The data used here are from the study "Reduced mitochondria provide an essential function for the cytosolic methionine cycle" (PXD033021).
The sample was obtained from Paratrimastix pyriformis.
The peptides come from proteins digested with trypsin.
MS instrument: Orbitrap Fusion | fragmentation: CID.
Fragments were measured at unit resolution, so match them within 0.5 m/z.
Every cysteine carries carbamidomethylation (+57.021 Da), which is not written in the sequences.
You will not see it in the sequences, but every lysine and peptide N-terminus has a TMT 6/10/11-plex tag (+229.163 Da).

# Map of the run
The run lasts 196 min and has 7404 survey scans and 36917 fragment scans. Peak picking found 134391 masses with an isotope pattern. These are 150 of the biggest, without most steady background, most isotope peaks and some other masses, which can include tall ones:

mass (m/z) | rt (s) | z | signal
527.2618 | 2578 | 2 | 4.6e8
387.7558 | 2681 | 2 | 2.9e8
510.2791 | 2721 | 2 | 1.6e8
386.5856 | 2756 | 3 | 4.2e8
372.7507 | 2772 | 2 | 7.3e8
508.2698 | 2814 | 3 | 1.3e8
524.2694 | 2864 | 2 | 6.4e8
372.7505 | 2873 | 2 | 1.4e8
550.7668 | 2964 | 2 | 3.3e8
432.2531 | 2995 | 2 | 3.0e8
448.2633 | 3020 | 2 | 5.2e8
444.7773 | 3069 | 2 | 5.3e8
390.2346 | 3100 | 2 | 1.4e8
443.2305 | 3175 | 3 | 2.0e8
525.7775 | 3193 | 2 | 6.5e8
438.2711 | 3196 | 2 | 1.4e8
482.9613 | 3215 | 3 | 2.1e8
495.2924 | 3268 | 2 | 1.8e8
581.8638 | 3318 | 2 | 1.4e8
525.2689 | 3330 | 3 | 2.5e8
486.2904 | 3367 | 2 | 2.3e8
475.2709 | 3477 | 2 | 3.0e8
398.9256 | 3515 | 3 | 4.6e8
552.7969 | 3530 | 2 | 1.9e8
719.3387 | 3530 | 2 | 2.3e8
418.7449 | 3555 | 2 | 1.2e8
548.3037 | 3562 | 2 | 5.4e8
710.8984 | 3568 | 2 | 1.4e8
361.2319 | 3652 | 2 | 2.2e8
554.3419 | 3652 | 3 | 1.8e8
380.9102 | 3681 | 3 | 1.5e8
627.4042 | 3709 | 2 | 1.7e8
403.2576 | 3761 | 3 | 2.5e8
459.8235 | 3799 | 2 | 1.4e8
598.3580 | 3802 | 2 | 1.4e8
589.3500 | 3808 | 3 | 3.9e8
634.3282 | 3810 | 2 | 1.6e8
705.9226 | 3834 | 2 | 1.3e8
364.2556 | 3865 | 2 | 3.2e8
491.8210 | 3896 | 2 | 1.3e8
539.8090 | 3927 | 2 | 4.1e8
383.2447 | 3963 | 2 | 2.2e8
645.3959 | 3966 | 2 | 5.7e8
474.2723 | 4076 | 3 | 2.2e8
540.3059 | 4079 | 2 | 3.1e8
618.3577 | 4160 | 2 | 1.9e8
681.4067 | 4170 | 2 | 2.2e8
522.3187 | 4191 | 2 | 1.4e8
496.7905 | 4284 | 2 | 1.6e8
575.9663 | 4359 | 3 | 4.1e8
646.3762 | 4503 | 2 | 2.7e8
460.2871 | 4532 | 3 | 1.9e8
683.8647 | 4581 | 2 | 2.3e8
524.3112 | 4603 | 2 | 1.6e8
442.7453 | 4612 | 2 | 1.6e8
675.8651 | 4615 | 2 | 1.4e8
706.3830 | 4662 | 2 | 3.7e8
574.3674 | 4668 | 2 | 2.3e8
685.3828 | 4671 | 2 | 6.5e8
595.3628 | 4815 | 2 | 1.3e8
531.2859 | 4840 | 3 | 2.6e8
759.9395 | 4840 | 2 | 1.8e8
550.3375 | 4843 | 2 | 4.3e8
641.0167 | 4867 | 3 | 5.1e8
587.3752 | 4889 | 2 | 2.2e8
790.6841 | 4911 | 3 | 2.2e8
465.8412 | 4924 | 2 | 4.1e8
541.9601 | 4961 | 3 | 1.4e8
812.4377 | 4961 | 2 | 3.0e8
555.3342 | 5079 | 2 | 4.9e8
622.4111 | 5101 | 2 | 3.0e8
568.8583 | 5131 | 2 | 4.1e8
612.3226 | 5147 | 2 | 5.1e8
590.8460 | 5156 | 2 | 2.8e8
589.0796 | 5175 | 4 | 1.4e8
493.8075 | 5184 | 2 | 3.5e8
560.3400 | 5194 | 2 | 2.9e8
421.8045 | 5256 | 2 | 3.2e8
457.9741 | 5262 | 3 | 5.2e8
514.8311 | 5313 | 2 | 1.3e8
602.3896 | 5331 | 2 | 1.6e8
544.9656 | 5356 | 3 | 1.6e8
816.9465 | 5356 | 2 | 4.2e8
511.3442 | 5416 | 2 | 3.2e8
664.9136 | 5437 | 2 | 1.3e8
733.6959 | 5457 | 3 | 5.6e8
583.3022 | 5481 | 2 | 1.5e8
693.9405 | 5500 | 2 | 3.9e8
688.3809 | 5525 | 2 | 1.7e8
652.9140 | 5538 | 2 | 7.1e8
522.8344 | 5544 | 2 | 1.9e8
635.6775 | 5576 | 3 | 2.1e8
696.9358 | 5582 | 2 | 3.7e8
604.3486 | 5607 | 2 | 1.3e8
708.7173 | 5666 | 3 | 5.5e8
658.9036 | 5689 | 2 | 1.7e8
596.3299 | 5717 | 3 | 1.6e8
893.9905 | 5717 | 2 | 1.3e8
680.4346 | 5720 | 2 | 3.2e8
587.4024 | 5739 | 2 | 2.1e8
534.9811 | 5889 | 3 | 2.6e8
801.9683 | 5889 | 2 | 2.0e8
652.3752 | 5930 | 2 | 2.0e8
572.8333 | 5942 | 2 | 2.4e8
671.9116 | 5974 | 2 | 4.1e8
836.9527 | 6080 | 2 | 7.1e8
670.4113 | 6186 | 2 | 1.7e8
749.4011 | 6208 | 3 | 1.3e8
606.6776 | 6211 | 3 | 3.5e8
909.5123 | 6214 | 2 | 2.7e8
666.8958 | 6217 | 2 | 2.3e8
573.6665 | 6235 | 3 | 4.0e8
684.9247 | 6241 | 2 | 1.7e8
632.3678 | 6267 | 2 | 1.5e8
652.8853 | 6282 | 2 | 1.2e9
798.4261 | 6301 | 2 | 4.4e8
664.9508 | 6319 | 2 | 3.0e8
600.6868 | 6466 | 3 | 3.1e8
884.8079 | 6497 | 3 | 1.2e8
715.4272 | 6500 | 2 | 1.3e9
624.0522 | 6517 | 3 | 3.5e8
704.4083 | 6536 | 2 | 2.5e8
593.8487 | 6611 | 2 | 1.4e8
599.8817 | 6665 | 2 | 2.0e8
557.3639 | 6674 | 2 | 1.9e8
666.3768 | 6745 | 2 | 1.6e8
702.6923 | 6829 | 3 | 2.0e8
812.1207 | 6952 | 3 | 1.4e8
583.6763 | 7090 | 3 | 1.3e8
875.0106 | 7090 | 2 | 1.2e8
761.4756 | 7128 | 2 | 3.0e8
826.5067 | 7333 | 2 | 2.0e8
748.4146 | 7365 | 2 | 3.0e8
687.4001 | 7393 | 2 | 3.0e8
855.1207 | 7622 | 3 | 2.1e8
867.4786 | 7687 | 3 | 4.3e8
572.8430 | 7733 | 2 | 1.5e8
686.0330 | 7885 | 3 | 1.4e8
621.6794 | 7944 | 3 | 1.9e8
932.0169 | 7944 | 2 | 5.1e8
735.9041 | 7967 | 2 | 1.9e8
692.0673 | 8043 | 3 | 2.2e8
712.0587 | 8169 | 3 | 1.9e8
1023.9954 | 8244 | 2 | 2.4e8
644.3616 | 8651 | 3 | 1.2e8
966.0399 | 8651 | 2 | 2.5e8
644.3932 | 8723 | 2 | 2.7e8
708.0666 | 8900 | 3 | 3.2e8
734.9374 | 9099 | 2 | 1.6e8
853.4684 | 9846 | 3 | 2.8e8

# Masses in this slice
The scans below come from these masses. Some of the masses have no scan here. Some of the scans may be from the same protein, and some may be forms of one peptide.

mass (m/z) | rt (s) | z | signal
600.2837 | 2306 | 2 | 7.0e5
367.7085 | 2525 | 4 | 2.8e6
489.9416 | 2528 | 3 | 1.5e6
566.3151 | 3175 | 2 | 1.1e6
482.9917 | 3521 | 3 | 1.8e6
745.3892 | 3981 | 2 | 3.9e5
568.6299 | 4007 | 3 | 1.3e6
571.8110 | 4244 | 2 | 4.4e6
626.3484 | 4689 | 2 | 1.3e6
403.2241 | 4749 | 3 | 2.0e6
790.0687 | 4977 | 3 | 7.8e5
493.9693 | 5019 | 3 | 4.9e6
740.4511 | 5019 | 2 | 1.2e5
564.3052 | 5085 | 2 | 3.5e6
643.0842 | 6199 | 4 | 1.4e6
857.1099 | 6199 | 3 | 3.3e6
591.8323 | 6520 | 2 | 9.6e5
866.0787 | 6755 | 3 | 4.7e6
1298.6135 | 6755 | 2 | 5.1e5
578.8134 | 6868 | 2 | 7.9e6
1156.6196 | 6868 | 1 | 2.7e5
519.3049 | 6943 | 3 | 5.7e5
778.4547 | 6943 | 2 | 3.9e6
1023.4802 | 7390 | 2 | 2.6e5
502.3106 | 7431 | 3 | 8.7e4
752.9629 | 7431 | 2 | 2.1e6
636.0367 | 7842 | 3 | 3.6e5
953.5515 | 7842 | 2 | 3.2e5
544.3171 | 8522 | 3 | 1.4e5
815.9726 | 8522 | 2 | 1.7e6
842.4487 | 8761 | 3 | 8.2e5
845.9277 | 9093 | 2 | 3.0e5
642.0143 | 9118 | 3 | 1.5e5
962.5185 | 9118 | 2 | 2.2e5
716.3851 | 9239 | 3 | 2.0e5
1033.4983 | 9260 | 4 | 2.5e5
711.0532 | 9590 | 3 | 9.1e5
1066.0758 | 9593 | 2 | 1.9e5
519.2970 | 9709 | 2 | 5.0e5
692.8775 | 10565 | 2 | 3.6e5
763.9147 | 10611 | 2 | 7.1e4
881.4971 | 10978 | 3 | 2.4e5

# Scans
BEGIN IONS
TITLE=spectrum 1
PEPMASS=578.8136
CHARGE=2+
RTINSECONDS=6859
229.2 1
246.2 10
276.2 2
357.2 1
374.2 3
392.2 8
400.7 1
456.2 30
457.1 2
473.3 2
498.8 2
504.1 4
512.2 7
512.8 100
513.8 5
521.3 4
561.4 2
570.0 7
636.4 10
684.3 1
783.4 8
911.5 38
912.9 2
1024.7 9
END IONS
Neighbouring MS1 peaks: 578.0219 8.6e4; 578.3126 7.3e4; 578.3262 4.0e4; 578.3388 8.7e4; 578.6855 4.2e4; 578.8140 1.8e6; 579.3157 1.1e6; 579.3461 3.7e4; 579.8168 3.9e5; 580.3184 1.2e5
Potential peptides:
* AATYFQLN - near certain
From: Stress-induced-phosphoprotein 1 (PAPYR_2912, A0ABQ8UND4)
Labelled peaks:
y(2) 246.2
y(3)-NH3 357.2
y(3) 374.2
b(3)-NH3 or b(6)++ 456.2
b(3) 473.3
y(4) 521.3
p-H2O++ 570.0
b(4) 636.4
b(5) 783.4
b(6) 911.5
b(7) 1024.7

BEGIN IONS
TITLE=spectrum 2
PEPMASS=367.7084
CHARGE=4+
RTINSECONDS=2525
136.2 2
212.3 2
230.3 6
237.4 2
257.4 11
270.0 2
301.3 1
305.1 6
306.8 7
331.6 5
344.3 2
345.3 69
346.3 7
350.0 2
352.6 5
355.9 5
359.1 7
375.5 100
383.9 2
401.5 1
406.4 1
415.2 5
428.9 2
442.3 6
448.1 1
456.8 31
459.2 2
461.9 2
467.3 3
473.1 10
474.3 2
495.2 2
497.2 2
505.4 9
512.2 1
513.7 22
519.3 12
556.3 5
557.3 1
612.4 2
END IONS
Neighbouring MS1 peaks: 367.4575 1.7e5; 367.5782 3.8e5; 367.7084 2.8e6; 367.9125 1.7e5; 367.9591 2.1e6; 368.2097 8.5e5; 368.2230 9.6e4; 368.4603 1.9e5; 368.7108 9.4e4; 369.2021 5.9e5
Potential peptides:
* DPNYHVHK - near certain
From: Neutral alpha-glucosidase AB (PAPYR_5226, A0ABQ8UL30)
Labelled peaks:
immonium Y 136.2
y(2)++ 257.4
y(3)++ 306.8
b(1) 345.3
y(4)++ or y(7)+++ 375.5
b(2) 442.3
y(5)++ 456.8
y(6)++ 513.7
b(3) 556.3
b(3) isotope 557.3
y(3) 612.4

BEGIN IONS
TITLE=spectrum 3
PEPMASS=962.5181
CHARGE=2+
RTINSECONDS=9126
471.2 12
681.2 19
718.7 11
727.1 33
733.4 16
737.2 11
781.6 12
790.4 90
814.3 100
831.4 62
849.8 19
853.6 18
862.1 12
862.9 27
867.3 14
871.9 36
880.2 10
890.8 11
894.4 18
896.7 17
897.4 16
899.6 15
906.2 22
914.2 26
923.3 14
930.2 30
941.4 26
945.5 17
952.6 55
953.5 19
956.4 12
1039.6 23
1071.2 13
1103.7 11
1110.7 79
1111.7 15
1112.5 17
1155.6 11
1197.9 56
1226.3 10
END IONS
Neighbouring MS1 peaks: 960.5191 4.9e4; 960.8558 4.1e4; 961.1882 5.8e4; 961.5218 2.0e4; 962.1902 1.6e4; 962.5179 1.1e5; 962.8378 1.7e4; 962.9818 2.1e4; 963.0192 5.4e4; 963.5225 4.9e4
Potential peptides:
* LGAPLATVSASPDGIYY - very likely
From: WD40 repeat protein (PAPYR_3362, A0ABQ8UMF2)
Labelled peaks:
b(3) 471.2
y(6) 727.1
y(7) 814.3
b(7) 853.6
b(8) 952.6
b(9) 1039.6
b(10) 1110.7
b(10) isotope 1111.7
b(11) 1197.9

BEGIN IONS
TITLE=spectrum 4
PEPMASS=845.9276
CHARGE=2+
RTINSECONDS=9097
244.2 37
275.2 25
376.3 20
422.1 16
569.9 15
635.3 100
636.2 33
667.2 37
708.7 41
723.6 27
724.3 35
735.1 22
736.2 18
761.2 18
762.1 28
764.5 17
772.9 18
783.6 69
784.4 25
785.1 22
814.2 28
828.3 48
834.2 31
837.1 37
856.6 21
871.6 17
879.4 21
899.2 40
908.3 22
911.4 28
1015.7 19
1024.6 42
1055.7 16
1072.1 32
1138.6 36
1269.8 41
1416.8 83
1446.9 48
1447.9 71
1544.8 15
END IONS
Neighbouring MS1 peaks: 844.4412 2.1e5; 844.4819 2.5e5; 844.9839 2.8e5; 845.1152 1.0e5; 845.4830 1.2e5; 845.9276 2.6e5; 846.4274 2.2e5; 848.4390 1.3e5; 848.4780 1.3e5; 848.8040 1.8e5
Against scan 1, this peptide measures about 534.23 Da heavier. Recurring here: that scan's b(5), b(6) and b(7). Moved by the same mass: that scan's y(3) to 908.3 (y(7) here), y(4) to 1055.7 (y(8) here).
Potential peptides:
* AATYFQLNMFQQ - near certain
From: Stress-induced-phosphoprotein 1 (PAPYR_2912, A0ABQ8UND4)
Labelled peaks:
y(2) 275.2
y(3) 422.1
y(5) 667.2
b(5) 783.6
b(5) isotope 784.4
p-H2O++ 837.1
y(7) 908.3
b(6) 911.4
b(7) 1024.6
y(8) 1055.7
b(8) 1138.6
b(9) 1269.8
b(10) 1416.8
b(11) 1544.8

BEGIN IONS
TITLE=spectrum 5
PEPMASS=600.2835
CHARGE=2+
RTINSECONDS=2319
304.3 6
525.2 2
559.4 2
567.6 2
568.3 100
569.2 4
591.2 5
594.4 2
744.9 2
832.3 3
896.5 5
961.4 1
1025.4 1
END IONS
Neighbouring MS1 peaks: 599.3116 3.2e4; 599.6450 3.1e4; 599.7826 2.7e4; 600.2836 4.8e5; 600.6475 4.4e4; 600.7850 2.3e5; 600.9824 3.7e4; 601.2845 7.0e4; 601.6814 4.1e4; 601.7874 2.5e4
Potential peptides:
* TSM[Oxidation]AMEER - toss-up
* TSMAM[Oxidation]EER - long shot
Same sequence; the site is what is uncertain.
From: Stress-induced-phosphoprotein 1 (PAPYR_2912, A0ABQ8UND4)
Labelled peaks (best match):
y(2) 304.3
p-H2O++ 591.2
b(6) 896.5
b(7) 1025.4

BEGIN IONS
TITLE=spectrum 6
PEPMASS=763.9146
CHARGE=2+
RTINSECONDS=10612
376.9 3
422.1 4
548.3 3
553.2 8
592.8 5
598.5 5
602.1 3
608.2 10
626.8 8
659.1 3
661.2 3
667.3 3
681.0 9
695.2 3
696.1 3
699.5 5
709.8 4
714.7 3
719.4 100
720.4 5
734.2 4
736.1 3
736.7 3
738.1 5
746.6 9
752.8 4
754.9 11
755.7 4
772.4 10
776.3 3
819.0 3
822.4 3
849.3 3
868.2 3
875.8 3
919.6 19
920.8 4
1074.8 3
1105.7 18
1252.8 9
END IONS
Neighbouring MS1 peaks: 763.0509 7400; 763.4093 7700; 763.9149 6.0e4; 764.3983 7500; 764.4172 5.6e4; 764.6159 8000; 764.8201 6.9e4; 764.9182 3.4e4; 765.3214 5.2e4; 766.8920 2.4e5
Potential peptides:
* GLTTGLFWFNAA - near certain
From: Neutral alpha-glucosidase AB (PAPYR_5226, A0ABQ8UL30)
Labelled peaks:
y(4) 422.1
y(5) 608.2
p-H2O++ 754.9
b(6) 772.4
b(7) 919.6
b(8) 1105.7
b(9) 1252.8

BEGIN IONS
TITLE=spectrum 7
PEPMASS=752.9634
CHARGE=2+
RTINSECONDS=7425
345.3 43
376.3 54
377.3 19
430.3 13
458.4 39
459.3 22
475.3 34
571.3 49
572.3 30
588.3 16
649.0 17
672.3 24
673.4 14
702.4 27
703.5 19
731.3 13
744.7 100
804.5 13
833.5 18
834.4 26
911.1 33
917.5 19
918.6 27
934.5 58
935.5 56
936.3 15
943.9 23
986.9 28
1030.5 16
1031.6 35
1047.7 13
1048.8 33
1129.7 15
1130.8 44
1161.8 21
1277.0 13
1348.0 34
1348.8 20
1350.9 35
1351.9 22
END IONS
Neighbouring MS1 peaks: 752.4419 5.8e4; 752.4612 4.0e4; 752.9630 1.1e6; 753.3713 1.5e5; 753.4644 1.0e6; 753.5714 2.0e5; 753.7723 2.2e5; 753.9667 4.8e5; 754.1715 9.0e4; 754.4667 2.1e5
Potential peptides:
* DLITMNLVK - near certain
From: ceramide glucosyltransferase (PAPYR_7177, A0ABQ8UHK1)
Labelled peaks:
b(1) 345.3
y(1) 376.3
y(1) isotope 377.3
a(2) 430.3
b(2) 458.4
y(2) 475.3
b(3) 571.3
y(3) 588.3
b(4) 672.3
b(4) isotope 673.4
y(4) 702.4
y(5) 833.5
b(6) 917.5
y(6) 934.5
b(7) 1030.5
y(7) 1047.7
b(8) 1129.7

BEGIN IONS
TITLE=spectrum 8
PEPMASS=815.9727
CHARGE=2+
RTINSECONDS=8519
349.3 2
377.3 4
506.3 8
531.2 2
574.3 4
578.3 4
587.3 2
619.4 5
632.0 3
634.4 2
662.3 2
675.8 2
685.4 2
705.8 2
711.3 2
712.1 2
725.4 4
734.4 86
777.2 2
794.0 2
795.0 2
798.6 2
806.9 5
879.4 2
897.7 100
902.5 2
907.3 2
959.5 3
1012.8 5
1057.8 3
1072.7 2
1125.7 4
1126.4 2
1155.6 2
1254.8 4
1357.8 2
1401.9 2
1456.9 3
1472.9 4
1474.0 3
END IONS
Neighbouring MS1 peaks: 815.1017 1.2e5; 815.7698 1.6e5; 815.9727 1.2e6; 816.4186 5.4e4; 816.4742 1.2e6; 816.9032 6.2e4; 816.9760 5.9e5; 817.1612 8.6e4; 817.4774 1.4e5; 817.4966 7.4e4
Potential peptides:
* FELDPAGLTLAVR - near certain
From: Neutral alpha-glucosidase AB (PAPYR_5226, A0ABQ8UL30)
Labelled peaks:
a(1) 349.3
b(1) 377.3
b(2) 506.3
b(3) 619.4
b(4) 734.4
y(9) 897.7
b(7) 959.5
y(10) 1012.8
b(8) 1072.7
y(11) 1125.7
y(12) 1254.8
b(11) 1357.8
b(12) 1456.9

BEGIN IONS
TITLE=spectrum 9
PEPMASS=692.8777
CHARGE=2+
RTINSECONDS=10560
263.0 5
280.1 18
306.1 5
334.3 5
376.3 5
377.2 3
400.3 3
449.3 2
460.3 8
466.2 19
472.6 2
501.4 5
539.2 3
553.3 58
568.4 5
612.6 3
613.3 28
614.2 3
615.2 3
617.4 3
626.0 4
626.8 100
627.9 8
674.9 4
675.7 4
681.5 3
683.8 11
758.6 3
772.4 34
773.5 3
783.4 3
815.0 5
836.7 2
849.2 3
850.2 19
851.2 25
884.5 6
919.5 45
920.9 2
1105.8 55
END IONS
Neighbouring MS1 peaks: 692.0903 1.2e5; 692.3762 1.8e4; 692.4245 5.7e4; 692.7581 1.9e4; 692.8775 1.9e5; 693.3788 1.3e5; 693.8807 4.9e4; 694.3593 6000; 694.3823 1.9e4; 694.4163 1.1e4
Compared with scan 6, the neutral mass is about 142.07 Da lighter. Shared peaks include scan 6's b(6), b(7) and b(8). Shifted by that mass: scan 6's y(4) to 280.1 (y(2) here), y(5) to 466.2 (y(3) here).
Potential peptides:
* GLTTGLFWFN - near certain
From: Neutral alpha-glucosidase AB (PAPYR_5226, A0ABQ8UL30)
Labelled peaks:
y(2)-NH3 263.0
y(2) 280.1
b(2) 400.3
y(3)-NH3 449.3
y(3) 466.2
b(3) 501.4
y(4) 613.3
y(4) isotope 614.2
p-H2O++ 683.8
b(6) 772.4
b(6) isotope 773.5
y(6) 783.4
y(7) 884.5
b(7) 919.5
b(8) 1105.8

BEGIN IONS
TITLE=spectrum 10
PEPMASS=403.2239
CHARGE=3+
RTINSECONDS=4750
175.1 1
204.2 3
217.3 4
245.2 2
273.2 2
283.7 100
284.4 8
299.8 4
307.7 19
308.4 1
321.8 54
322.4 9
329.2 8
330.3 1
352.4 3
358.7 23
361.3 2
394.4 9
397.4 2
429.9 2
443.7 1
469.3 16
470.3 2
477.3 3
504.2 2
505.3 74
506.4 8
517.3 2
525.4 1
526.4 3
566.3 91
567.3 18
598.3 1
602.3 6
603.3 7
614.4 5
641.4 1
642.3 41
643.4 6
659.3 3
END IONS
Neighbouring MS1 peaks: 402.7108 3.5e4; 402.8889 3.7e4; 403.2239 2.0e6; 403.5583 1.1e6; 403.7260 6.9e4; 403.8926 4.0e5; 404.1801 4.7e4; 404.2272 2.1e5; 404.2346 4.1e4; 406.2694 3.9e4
Potential peptides:
* GAFHPFFR - near certain
From: Neutral alpha-glucosidase AB (PAPYR_5226, A0ABQ8UL30)
Labelled peaks:
y(4)++ 283.7
y(6)+++ 284.4
b(4)++ 321.8
y(5)++ 352.4
y(3) 469.3
y(3) isotope 470.3
a(3) 477.3
b(3) 505.3
b(3) isotope 506.4
b(7)++ 517.3
y(4) 566.3
y(4) isotope 567.3
b(4) 642.3
b(4) isotope 643.4

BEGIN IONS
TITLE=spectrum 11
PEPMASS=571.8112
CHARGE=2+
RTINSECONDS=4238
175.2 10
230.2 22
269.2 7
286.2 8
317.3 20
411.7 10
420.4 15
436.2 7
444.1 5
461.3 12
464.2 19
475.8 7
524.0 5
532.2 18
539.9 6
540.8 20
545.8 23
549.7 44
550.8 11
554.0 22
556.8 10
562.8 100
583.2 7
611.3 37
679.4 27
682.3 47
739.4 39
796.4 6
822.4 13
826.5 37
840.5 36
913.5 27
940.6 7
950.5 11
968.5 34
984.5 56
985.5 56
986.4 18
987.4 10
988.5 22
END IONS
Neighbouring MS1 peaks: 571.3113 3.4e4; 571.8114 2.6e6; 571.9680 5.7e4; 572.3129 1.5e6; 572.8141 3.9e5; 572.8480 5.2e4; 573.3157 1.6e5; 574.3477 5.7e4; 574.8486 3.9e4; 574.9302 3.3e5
Potential peptides:
* SFFAGTQR - near certain
From: Neutral alpha-glucosidase AB (PAPYR_5226, A0ABQ8UL30)
Labelled peaks:
y(1) 175.2
y(2)-NH3 286.2
b(1) 317.3
a(2) 436.2
y(4)-NH3 444.1
y(4) 461.3
b(2) 464.2
y(5) 532.2
p-H2O++ 562.8
a(3) 583.2
b(3) 611.3
y(6) 679.4
b(4) 682.3
b(5) 739.4
b(6)-H2O 822.4
y(7) 826.5
b(6) 840.5
a(7) 940.6
b(7)-H2O 950.5
b(7) 968.5

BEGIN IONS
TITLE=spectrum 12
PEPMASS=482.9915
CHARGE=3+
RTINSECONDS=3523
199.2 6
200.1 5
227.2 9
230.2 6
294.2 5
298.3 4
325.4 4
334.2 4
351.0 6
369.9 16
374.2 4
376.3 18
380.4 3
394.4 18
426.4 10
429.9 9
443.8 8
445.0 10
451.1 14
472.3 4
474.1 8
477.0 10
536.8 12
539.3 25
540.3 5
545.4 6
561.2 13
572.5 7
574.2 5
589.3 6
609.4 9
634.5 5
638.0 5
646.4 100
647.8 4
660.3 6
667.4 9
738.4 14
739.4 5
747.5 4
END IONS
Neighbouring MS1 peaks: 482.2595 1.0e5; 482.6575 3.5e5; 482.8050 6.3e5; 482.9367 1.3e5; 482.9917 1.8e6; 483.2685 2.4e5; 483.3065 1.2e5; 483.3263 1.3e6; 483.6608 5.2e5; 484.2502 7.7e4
Potential peptides:
* KLSVGQK - near certain
From: WD40 repeat protein (PAPYR_3362, A0ABQ8UMF2)
Labelled peaks:
b(1)++ 294.2
y(5)++ 374.2
y(1) 376.3
b(3)++ 394.4
b(4)++ 443.8
b(5)++ 472.3
p-H2O+++ 477.0
b(6)++ 536.8
y(3) 561.2
y(4) 660.3
y(5) 747.5

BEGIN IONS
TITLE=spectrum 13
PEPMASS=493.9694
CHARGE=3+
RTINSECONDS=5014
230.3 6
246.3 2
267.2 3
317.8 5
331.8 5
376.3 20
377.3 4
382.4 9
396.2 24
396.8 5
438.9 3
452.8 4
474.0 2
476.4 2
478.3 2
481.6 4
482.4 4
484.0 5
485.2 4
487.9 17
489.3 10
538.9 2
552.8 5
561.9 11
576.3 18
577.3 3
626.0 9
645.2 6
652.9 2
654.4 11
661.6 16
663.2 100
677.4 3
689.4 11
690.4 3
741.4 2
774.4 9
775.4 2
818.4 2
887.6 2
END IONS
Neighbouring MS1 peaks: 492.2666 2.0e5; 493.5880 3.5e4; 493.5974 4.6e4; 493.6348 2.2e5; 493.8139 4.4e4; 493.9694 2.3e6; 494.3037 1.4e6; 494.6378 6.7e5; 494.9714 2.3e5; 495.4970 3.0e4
Potential peptides:
* FREELSLK - near certain
From: WD40 repeat protein (PAPYR_3362, A0ABQ8UMF2)
Labelled peaks:
b(2)++ 267.2
b(3)++ 331.8
y(1) 376.3
b(4)++ 396.2
b(5)++ 452.8
y(2) 489.3
y(3) 576.3
y(3) isotope 577.3
y(4) 689.4
y(4) isotope 690.4
b(4)-NH3 774.4
b(4)-NH3 isotope 775.4
y(5) 818.4

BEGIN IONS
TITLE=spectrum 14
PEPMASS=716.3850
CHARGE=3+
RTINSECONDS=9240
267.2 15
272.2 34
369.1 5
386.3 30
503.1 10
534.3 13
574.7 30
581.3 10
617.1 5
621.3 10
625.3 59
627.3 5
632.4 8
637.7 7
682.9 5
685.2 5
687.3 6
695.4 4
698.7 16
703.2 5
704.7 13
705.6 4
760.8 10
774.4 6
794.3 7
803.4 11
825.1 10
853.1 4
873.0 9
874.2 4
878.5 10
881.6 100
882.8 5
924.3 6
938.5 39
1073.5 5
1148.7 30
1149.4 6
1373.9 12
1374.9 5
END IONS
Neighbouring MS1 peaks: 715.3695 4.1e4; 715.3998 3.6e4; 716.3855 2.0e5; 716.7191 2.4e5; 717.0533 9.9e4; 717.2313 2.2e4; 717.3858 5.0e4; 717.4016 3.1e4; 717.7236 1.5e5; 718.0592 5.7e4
Potential peptides:
* FDVLVDNELVM[Oxidation]QLNPR - very likely
From: Neutral alpha-glucosidase AB (PAPYR_5226, A0ABQ8UL30)
Labelled peaks:
y(2) 272.2
y(3)-NH3 369.1
y(3) 386.3
b(8)++ 581.3
y(5) 627.3
b(9)++ 637.7
b(4) 704.7
b(4) isotope 705.6
b(11)++ 760.8
y(6) 774.4
b(5) 803.4
b(12)++ 825.1
b(13)++ 881.6
b(14)++ 938.5
b(10) 1373.9
b(10) isotope 1374.9

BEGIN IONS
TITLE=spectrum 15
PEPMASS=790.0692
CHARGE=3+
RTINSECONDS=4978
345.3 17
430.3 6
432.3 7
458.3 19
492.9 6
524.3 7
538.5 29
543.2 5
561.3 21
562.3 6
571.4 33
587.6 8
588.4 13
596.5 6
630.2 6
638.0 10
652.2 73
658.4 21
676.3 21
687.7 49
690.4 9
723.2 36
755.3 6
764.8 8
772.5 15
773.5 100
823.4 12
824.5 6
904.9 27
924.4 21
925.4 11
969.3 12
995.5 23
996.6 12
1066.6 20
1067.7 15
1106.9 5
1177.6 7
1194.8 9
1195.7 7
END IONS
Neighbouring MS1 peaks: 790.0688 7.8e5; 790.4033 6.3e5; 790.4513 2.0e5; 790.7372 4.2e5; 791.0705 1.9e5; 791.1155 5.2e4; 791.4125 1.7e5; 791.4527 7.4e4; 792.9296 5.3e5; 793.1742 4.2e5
Potential peptides:
* RPYPTACVQAATFDESVAR - near certain
From: NAD-dependent protein deacetylase Sirt2 (PAPYR_1070, A0ABQ8UTH4)
Labelled peaks:
y(3) 345.3
y(4) 432.3
b(6)++ 458.3
b(7)++ 538.5
y(5)-H2O 543.2
y(5) 561.3
y(5) isotope 562.3
b(9)++ 652.2
y(6)-H2O 658.4
y(6) 676.3
b(10)++ 687.7
b(11)++ 723.2
b(12)++ 773.5
y(7) 823.4
y(7) isotope 824.5
b(14)++ 904.9
y(8) 924.4
y(8) isotope 925.4
b(15)++ 969.3
y(9) 995.5
y(9) isotope 996.6
y(10) 1066.6
y(10) isotope 1067.7
y(11)-NH3 1177.6

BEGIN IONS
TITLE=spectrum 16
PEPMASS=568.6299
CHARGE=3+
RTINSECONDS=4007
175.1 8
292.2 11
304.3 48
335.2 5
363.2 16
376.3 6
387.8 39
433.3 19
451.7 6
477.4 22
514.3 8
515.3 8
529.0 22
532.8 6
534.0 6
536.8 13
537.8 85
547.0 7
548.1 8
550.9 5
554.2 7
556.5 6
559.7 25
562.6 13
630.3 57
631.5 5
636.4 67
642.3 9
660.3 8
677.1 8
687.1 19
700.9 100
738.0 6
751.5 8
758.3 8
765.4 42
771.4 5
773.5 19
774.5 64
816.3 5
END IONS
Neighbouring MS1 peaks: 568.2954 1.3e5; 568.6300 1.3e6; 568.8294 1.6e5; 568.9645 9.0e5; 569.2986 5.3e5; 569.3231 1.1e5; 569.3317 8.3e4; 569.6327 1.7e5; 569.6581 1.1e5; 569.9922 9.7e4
Potential peptides:
* TIADQIREDEER - near certain
From: Uncharacterized protein (PAPYR_6618, A0ABQ8UHY6)
Labelled peaks:
y(1) 175.1
y(2) 304.3
y(3) 433.3
b(7)++ 514.3
y(8)++ 537.8
y(4) 548.1
p-H2O+++ 562.6
b(4) 630.3
b(4) isotope 631.5
b(9)++ 636.4
y(5)-NH3 660.3
y(5) 677.1
y(11)++ 687.1
b(10)++ 700.9
b(5) 758.3
b(11)++ 765.4
y(6)-NH3 816.3

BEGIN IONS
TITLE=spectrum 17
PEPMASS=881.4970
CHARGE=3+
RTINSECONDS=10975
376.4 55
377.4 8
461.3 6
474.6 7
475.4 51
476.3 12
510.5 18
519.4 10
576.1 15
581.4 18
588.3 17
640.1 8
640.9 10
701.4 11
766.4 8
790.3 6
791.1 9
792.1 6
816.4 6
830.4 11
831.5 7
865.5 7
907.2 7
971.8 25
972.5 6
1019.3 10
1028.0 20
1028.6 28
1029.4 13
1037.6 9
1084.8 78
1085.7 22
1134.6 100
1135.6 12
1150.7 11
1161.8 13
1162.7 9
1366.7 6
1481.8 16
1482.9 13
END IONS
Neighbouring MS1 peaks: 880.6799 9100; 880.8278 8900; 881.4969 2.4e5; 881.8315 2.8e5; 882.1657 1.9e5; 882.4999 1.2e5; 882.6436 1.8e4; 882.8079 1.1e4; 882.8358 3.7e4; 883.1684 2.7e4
Potential peptides:
* EFIFVTALESDPAYELLVK - near certain
From: ceramide glucosyltransferase (PAPYR_7177, A0ABQ8UHK1)
Labelled peaks:
y(1) 376.4
y(1) isotope 377.4
y(2) 475.4
y(2) isotope 476.3
b(7)++ 519.4
b(8)++ 576.1
y(8)++ 581.4
y(3) 588.3
y(4) 701.4
b(4) 766.4
b(12)++ 790.3
b(13)-H2O++ 816.4
y(5) 830.4
y(5) isotope 831.5
b(5) 865.5
b(14)++ 907.2
b(15)++ 971.8
b(16)-H2O++ 1019.3
b(16)++ 1028.0
b(7) 1037.6
b(17)++ 1084.8
b(18)++ 1134.6
b(8) 1150.7
y(8) 1161.8
y(8) isotope 1162.7
b(10) 1366.7
b(11) 1481.8
b(11) isotope 1482.9

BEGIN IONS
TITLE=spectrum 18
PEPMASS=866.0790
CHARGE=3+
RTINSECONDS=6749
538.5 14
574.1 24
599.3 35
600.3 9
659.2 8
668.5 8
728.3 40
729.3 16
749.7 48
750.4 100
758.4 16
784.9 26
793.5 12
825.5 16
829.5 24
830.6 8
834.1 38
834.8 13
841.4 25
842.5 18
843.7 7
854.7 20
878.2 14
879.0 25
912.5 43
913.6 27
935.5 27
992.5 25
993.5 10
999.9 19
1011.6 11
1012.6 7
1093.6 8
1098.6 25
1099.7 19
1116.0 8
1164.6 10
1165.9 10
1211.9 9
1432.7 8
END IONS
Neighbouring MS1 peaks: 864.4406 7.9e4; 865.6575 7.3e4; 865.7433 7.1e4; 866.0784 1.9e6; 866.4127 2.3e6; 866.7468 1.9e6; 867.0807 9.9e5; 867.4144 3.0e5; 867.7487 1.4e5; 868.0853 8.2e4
Potential peptides:
* EEGNVAYTAGNYSVALECYTR - near certain
From: Stress-induced-phosphoprotein 1 (PAPYR_2912, A0ABQ8UND4)
Labelled peaks:
y(4) 599.3
y(4) isotope 600.3
b(4) 659.2
b(11)++ 668.5
y(5) 728.3
y(5) isotope 729.3
b(12)++ 749.7
b(5) 758.4
b(13)++ 793.5
b(6) 829.5
b(6) isotope 830.6
b(14)-H2O++ 834.1
y(6) 841.4
y(7) 912.5
y(7) isotope 913.6
b(7) 992.5
b(17)++ 999.9
y(8) 1011.6
y(8) isotope 1012.6
b(8) 1093.6
y(9) 1098.6
y(9) isotope 1099.7
b(9) 1164.6
b(20)++ 1211.9
y(12) 1432.7

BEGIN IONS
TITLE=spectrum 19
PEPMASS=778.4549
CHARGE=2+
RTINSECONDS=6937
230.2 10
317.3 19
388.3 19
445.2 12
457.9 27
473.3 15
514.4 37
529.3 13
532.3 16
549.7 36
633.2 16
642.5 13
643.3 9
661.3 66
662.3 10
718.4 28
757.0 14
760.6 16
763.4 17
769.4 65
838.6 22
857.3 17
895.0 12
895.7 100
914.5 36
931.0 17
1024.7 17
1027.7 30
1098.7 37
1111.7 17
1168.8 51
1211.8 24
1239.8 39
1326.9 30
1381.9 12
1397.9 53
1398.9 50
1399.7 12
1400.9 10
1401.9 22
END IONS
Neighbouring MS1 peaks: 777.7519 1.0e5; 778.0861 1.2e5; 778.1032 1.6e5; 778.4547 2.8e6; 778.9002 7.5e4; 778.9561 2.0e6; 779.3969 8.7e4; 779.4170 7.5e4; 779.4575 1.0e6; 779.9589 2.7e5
Potential peptides:
* SAGSEGPVLAILGR - near certain
From: Vacuolar membrane protease (PAPYR_1051, A0ABQ8UTE9)
Labelled peaks:
b(1) 317.3
b(2) 388.3
b(3) 445.2
b(4)-H2O 514.4
y(5) 529.3
b(4) 532.3
y(6) 642.5
b(5) 661.3
b(5) isotope 662.3
b(6) 718.4
p-H2O++ 769.4
y(8) 838.6
y(9) 895.7
b(8) 914.5
y(10) 1024.7
b(9) 1027.7
b(10) 1098.7
y(11) 1111.7
y(12) 1168.8
b(11) 1211.8
y(13) 1239.8
b(13) 1381.9

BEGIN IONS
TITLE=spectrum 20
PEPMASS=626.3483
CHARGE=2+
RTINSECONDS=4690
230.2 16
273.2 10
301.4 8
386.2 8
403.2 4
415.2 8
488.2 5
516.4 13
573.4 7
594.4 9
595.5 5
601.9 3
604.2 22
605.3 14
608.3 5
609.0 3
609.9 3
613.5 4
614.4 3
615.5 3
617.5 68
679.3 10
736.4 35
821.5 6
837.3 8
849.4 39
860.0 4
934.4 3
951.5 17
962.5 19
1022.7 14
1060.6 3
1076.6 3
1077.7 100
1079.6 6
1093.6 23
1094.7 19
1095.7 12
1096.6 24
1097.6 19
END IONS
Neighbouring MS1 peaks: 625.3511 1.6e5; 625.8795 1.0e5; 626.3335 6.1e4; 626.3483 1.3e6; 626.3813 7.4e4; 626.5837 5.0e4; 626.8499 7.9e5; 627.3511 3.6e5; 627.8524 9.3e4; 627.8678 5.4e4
Potential peptides:
* ANTYGILDR - near certain
From: ceramide glucosyltransferase (PAPYR_7177, A0ABQ8UHK1)
Labelled peaks:
a(1) 273.2
y(3)-NH3 386.2
y(3) 403.2
b(2) 415.2
a(3) 488.2
b(3) or y(4) 516.4
y(5) 573.4
p-H2O++ 617.5
b(4) 679.3
y(6) 736.4
a(6) 821.5
y(7) 837.3
b(6) 849.4
y(8)-NH3 934.4
y(8) 951.5
b(7) 962.5
b(8)-NH3 1060.6
b(8) 1077.7

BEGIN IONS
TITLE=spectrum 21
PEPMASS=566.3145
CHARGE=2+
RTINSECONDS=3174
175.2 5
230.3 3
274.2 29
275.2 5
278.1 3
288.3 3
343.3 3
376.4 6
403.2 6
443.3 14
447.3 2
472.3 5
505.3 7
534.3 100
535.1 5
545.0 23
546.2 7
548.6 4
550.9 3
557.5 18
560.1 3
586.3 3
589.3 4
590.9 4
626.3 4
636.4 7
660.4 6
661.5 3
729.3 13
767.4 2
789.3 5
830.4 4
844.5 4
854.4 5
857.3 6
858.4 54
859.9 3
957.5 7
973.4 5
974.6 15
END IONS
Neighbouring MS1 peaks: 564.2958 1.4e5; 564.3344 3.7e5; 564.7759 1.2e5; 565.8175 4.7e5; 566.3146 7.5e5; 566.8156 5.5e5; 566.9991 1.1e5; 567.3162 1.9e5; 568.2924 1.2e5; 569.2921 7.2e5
Potential peptides:
* LEQEEVR - near certain
From: Uncharacterized protein (PAPYR_6618, A0ABQ8UHY6)
Labelled peaks:
y(1) 175.2
y(2) 274.2
b(1) 343.3
y(3) 403.2
b(2) 472.3
p-H2O++ 557.5
y(5) 660.4
y(5) isotope 661.5
b(4) 729.3
y(6) 789.3
b(5) 858.4
b(6) 957.5

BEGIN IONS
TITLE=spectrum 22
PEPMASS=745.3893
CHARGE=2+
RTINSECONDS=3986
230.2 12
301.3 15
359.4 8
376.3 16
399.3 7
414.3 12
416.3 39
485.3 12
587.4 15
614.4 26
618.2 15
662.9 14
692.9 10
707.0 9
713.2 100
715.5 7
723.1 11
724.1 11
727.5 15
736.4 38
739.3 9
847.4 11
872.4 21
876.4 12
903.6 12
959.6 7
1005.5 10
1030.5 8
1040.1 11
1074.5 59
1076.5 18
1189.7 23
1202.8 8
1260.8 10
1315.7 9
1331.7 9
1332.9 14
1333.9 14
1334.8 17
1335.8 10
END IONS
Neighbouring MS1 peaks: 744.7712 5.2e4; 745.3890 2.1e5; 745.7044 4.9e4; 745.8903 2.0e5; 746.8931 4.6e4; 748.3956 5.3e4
Potential peptides:
* ALAEEESDQIR - near certain
From: Stress-induced-phosphoprotein 1 (PAPYR_2912, A0ABQ8UND4)
Labelled peaks:
b(1) 301.3
y(3)-NH3 399.3
b(2) 414.3
y(3) 416.3
b(3) 485.3
b(4) 614.4
y(5) 618.2
a(5) 715.5
p-H2O++ 736.4
b(6) 872.4
y(7) 876.4
b(7) 959.6
y(8) 1005.5
b(8) 1074.5
y(9) 1076.5
y(10) 1189.7
b(10) 1315.7

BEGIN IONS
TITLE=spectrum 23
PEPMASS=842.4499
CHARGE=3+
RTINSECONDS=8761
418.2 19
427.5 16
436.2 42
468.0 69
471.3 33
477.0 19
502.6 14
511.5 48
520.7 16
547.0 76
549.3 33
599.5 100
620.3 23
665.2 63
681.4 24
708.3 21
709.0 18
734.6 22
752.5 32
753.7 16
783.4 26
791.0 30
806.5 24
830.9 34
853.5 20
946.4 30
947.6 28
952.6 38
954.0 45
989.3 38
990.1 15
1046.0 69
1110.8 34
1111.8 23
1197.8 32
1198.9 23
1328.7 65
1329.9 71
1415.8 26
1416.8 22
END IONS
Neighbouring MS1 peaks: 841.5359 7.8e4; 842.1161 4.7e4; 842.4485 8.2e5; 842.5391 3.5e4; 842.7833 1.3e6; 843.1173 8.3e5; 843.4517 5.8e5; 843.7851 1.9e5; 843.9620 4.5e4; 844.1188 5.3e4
Relative to scan 3, this peptide measures about 601.31 Da heavier. Shared peaks include scan 3's b(3), b(7), b(8), b(10) and b(11). Moved by the same mass: scan 3's y(6) to 1328.7 (y(11) here), y(7) to 1415.8 (y(12) here).
Potential peptides:
* LGAPLATVSASPDGIYYALCTR - near certain
From: WD40 repeat protein (PAPYR_3362, A0ABQ8UMF2)
Labelled peaks:
y(3)-H2O 418.2
b(7)++ 427.5
y(3) 436.2
b(3) 471.3
b(8)++ 477.0
y(4) 549.3
b(11)++ 599.5
y(5) 620.3
y(11)++ 665.2
b(5) 681.4
y(12)++ 708.3
b(6) 752.5
b(6) isotope 753.7
y(6) 783.4
b(7) 853.5
y(7) 946.4
b(8) 952.6
b(17)++ 954.0
b(18)++ 989.3
b(19)++ 1046.0
b(10) 1110.8
b(10) isotope 1111.8
b(11) 1197.8
b(11) isotope 1198.9
y(11) 1328.7
y(12) 1415.8
y(12) isotope 1416.8

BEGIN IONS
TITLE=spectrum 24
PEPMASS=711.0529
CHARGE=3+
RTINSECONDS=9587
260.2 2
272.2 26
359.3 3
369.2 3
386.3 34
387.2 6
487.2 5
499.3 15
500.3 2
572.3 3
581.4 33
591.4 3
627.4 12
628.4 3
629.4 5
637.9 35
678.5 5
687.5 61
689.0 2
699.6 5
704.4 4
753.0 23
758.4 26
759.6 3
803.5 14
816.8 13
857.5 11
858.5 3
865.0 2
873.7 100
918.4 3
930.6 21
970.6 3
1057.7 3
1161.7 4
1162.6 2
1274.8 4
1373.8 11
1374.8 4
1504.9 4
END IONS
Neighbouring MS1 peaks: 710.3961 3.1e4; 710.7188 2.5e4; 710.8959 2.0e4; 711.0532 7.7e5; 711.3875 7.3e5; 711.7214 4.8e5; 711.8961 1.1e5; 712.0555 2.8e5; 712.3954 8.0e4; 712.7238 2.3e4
Compared with scan 14, the neutral mass is about 16.00 Da lighter. Recurring here: scan 14's b(4), b(5), b(8)++, b(9)++, b(10), y(2), y(3) and y(5). Moved by the same mass, divided by the ion's charge: that scan's b(11)++ to 753.0, b(12)++ to 816.8, b(13)++ to 873.7, b(14)++ to 930.6, y(6) to 758.4.
Potential peptides:
* FDVLVDNELVMQLNPR - near certain
From: Neutral alpha-glucosidase AB (PAPYR_5226, A0ABQ8UL30)
Labelled peaks:
y(2) 272.2
y(3)-NH3 369.2
y(3) 386.3
y(3) isotope 387.2
y(4) 499.3
y(4) isotope 500.3
b(8)-H2O++ 572.3
b(8)++ 581.4
b(3) 591.4
y(5) 627.4
y(5) isotope 628.4
b(9)++ 637.9
b(10)-H2O++ 678.5
b(10)++ 687.5
b(4) 704.4
b(11)++ 753.0
y(6) 758.4
y(6) isotope 759.6
b(5) 803.5
b(12)++ 816.8
y(7) 857.5
y(7) isotope 858.5
b(13)++ 873.7
b(6) 918.4
b(14)++ 930.6
y(8) 970.6
b(8) 1161.7
b(8) isotope 1162.6
b(9) 1274.8
b(10) 1373.8
b(10) isotope 1374.8
b(11) 1504.9

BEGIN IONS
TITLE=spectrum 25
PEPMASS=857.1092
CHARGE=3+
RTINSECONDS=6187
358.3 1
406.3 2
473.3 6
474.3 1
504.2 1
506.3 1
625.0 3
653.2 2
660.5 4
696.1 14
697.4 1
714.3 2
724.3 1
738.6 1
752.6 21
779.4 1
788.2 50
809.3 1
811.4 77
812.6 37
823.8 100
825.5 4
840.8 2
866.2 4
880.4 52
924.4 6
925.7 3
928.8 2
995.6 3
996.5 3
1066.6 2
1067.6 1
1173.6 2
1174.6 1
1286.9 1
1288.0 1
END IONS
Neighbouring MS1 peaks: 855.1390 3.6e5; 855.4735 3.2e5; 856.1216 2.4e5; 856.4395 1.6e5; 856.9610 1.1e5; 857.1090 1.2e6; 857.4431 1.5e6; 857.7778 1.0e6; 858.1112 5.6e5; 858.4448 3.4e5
Potential peptides:
* QDPGNHEIQAALAALPPPGQCR - near certain
From: Stress-induced-phosphoprotein 1 (PAPYR_2912, A0ABQ8UND4)
Labelled peaks:
b(1) 358.3
y(7)++ 406.3
b(2) 473.3
b(2) isotope 474.3
b(9)++ 625.0
b(10)++ 660.5
b(11)++ 696.1
y(6) 714.3
b(12)++ 752.6
b(13)++ 788.2
y(7) 811.4
y(7) isotope 812.6
b(14)++ 823.8
b(15)++ 880.4
y(8) 924.4
b(16)++ 928.8
y(9) 995.6
y(10) 1066.6
y(10) isotope 1067.6

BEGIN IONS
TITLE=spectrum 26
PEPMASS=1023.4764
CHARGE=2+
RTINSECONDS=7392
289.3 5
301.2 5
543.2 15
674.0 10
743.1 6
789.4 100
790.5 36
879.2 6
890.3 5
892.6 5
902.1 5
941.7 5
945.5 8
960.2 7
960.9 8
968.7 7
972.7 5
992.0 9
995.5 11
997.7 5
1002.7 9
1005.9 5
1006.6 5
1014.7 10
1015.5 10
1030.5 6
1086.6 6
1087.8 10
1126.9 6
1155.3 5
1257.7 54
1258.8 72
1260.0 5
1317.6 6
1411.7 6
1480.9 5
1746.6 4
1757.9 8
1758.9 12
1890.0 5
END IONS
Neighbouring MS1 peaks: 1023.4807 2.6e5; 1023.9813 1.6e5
Potential peptides: no peptide assigned

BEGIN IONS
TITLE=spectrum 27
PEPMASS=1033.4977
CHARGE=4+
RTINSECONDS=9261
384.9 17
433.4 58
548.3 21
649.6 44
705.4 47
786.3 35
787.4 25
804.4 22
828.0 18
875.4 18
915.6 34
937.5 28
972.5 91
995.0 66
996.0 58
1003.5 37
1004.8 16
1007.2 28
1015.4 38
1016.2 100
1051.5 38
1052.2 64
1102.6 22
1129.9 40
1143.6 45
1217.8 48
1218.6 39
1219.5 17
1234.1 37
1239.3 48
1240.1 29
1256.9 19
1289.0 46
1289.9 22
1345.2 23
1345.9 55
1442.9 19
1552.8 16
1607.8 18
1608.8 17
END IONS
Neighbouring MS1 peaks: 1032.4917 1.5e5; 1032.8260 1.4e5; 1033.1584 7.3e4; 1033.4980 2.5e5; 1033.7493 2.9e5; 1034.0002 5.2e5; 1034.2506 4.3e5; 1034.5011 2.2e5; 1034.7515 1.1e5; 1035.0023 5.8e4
Potential peptides:
* DMNDVAQVDAGFDEHDIPYDVLWLDIEHTDGK - near certain
From: Neutral alpha-glucosidase AB (PAPYR_5226, A0ABQ8UL30)
Labelled peaks:
y(2) 433.4
y(3) 548.3
y(4) 649.6
b(4) 705.4
y(5) 786.3
b(5) 804.4
y(12)++ 828.0
b(6) 875.4
y(6) 915.6
b(15)++ 937.5
y(23)+++ 972.5
b(16)++ 995.0
b(7) 1003.5
b(17)++ 1051.5
b(8) 1102.6
y(17)++ 1129.9
y(8) 1143.6
b(9) 1217.8
b(9) isotope 1218.6
b(20)++ 1239.3
y(9) 1256.9
b(21)++ 1289.0
b(22)++ 1345.2
y(10) 1442.9
b(13) 1607.8

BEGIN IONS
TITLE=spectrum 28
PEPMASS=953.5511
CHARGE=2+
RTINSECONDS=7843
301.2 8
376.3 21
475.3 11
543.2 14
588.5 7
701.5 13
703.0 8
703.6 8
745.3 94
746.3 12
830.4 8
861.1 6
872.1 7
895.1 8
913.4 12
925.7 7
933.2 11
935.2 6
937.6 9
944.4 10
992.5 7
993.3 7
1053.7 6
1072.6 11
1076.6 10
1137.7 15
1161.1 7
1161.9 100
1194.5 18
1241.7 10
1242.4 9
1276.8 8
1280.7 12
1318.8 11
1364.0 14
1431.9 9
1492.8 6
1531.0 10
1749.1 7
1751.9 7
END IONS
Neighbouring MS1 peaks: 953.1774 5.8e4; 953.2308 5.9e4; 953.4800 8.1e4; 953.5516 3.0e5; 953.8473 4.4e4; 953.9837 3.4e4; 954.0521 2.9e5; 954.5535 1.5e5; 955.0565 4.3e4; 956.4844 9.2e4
Against scan 17, this peptide measures about 736.38 Da lighter. The peaks in common include scan 17's y(1), y(2), y(3), y(4), y(5) and y(8). Moved by the same mass: that scan's b(7) to 301.2 (b(1) here), b(11) to 745.3 (b(5) here).
Potential peptides:
* ALESDPAYELLVK - near certain
From: ceramide glucosyltransferase (PAPYR_7177, A0ABQ8UHK1)
Labelled peaks:
b(1) 301.2
y(1) 376.3
y(2) 475.3
b(3) 543.2
y(3) 588.5
y(4) 701.5
b(5) 745.3
b(5) isotope 746.3
y(5) 830.4
b(7) 913.4
p-H2O++ 944.4
b(8) 1076.6
y(8) 1161.9
y(9) 1276.8
b(10) 1318.8
y(10) 1364.0
b(11) 1431.9
y(11) 1492.8
b(12) 1531.0

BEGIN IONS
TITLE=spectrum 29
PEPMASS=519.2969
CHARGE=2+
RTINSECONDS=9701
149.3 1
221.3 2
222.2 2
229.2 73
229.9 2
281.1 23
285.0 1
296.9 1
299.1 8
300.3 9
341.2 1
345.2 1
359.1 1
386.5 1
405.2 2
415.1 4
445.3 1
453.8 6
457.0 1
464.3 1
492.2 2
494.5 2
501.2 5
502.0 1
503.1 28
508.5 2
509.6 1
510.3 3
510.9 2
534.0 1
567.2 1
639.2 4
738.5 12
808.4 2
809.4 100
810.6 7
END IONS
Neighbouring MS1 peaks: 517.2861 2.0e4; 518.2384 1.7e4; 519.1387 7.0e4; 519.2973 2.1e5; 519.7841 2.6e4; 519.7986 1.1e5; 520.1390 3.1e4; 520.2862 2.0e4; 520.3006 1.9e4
Potential peptides: none found

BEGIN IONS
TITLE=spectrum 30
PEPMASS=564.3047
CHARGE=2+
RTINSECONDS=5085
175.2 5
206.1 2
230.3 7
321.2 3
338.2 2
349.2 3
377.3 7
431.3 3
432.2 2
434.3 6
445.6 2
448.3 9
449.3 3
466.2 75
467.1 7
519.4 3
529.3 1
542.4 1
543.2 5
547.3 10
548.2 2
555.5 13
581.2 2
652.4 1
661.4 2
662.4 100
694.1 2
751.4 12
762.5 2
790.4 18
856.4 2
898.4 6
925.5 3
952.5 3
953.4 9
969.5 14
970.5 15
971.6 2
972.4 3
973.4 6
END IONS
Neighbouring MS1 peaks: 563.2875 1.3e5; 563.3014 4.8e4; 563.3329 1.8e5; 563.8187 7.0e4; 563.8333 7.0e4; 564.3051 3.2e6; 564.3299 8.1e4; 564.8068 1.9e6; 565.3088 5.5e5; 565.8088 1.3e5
Potential peptides:
* FGLDQYR - near certain
From: Neutral alpha-glucosidase AB (PAPYR_5226, A0ABQ8UL30)
Labelled peaks:
y(1) 175.2
y(2)-NH3 321.2
y(2) 338.2
a(1) 349.2
b(1) 377.3
b(2) 434.3
y(3)-H2O 448.3
y(3) 466.2
y(3) isotope 467.1
a(3) 519.4
b(3) 547.3
b(3) isotope 548.2
p-H2O++ 555.5
b(4) 662.4
y(6) 751.4
b(5) 790.4
a(6) 925.5
b(6) 953.4

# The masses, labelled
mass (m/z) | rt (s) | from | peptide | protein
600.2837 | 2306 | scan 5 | TSM[Oxidation]AMEER (site uncertain) | Stress-induced-phosphoprotein 1 (A0ABQ8UND4)
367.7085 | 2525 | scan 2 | DPNYHVHK | Neutral alpha-glucosidase AB (A0ABQ8UL30)
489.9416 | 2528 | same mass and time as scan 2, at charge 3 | DPNYHVHK | Neutral alpha-glucosidase AB (A0ABQ8UL30)
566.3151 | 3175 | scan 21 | LEQEEVR | Uncharacterized protein (A0ABQ8UHY6)
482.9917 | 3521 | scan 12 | KLSVGQK | WD40 repeat protein (A0ABQ8UMF2)
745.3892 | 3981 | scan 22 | ALAEEESDQIR | Stress-induced-phosphoprotein 1 (A0ABQ8UND4)
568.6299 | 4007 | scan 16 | TIADQIREDEER | Uncharacterized protein (A0ABQ8UHY6)
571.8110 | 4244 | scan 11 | SFFAGTQR | Neutral alpha-glucosidase AB (A0ABQ8UL30)
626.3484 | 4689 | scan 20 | ANTYGILDR | ceramide glucosyltransferase (A0ABQ8UHK1)
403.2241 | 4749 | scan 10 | GAFHPFFR | Neutral alpha-glucosidase AB (A0ABQ8UL30)
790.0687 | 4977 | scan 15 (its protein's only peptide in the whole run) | RPYPTACVQAATFDESVAR | NAD-dependent protein deacetylase Sirt2 (A0ABQ8UTH4) (rests on one peptide)
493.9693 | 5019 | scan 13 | FREELSLK | WD40 repeat protein (A0ABQ8UMF2)
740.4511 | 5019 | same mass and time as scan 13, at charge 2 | FREELSLK | WD40 repeat protein (A0ABQ8UMF2)
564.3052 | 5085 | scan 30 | FGLDQYR | Neutral alpha-glucosidase AB (A0ABQ8UL30)
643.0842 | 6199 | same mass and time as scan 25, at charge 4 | QDPGNHEIQAALAALPPPGQCR | Stress-induced-phosphoprotein 1 (A0ABQ8UND4)
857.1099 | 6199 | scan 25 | QDPGNHEIQAALAALPPPGQCR | Stress-induced-phosphoprotein 1 (A0ABQ8UND4)
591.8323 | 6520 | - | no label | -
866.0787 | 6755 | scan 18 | EEGNVAYTAGNYSVALECYTR | Stress-induced-phosphoprotein 1 (A0ABQ8UND4)
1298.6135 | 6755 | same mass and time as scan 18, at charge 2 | EEGNVAYTAGNYSVALECYTR | Stress-induced-phosphoprotein 1 (A0ABQ8UND4)
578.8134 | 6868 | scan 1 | AATYFQLN | Stress-induced-phosphoprotein 1 (A0ABQ8UND4)
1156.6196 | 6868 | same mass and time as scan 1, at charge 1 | AATYFQLN | Stress-induced-phosphoprotein 1 (A0ABQ8UND4)
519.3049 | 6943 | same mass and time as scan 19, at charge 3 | SAGSEGPVLAILGR | Vacuolar membrane protease (A0ABQ8UTE9)
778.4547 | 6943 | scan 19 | SAGSEGPVLAILGR | Vacuolar membrane protease (A0ABQ8UTE9)
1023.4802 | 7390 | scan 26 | no label | -
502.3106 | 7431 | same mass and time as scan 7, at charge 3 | DLITMNLVK | ceramide glucosyltransferase (A0ABQ8UHK1)
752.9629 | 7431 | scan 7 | DLITMNLVK | ceramide glucosyltransferase (A0ABQ8UHK1)
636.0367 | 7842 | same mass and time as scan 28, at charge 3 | ALESDPAYELLVK | ceramide glucosyltransferase (A0ABQ8UHK1)
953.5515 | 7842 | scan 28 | ALESDPAYELLVK | ceramide glucosyltransferase (A0ABQ8UHK1)
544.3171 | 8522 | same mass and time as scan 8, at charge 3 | FELDPAGLTLAVR | Neutral alpha-glucosidase AB (A0ABQ8UL30)
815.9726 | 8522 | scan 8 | FELDPAGLTLAVR | Neutral alpha-glucosidase AB (A0ABQ8UL30)
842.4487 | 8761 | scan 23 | LGAPLATVSASPDGIYYALCTR | WD40 repeat protein (A0ABQ8UMF2)
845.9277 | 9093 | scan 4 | AATYFQLNMFQQ | Stress-induced-phosphoprotein 1 (A0ABQ8UND4)
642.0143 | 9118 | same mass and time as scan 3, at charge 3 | LGAPLATVSASPDGIYY | WD40 repeat protein (A0ABQ8UMF2)
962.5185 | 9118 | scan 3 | LGAPLATVSASPDGIYY | WD40 repeat protein (A0ABQ8UMF2)
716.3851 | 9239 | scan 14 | FDVLVDNELVM[Oxidation]QLNPR | Neutral alpha-glucosidase AB (A0ABQ8UL30)
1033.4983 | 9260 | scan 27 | DMNDVAQVDAGFDEHDIPYDVLWLDIEHTDGK | Neutral alpha-glucosidase AB (A0ABQ8UL30)
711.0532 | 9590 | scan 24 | FDVLVDNELVMQLNPR | Neutral alpha-glucosidase AB (A0ABQ8UL30)
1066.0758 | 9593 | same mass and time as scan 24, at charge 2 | FDVLVDNELVMQLNPR | Neutral alpha-glucosidase AB (A0ABQ8UL30)
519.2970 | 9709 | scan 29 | no label | -
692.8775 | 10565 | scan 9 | GLTTGLFWFN | Neutral alpha-glucosidase AB (A0ABQ8UL30)
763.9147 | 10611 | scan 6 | GLTTGLFWFNAA | Neutral alpha-glucosidase AB (A0ABQ8UL30)
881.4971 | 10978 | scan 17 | EFIFVTALESDPAYELLVK | ceramide glucosyltransferase (A0ABQ8UHK1)

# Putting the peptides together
- Scans 1, 4, 5, 18, 22 and 25: 6 peptides of Stress-induced-phosphoprotein 1 (PAPYR_2912, A0ABQ8UND4). These scans cover residues 16-36, 52-63, 108-137 and 242-252 of its 261 residues.
- Scans 2, 6, 8, 9, 10, 11, 14, 24, 27 and 30: 9 peptides of Neutral alpha-glucosidase AB (PAPYR_5226, A0ABQ8UL30). These scans cover residues 147-162, 241-252, 319-350, 388-395, 510-516, 587-594, 651-658 and 941-953 of its 968 residues.
- Scans 3, 12, 13 and 23: 4 peptides of WD40 repeat protein (PAPYR_3362, A0ABQ8UMF2). These scans cover residues 91-97, 313-334 and 447-454 of its 486 residues.
- Scans 7, 17, 20 and 28: 4 peptides of ceramide glucosyltransferase (PAPYR_7177, A0ABQ8UHK1). These scans cover residues 76-94, 217-225 and 234-242 of its 541 residues.
- Scans 16 and 21: 2 peptides of Uncharacterized protein (PAPYR_6618, A0ABQ8UHY6). These scans cover residues 131-137 and 322-333 of its 483 residues.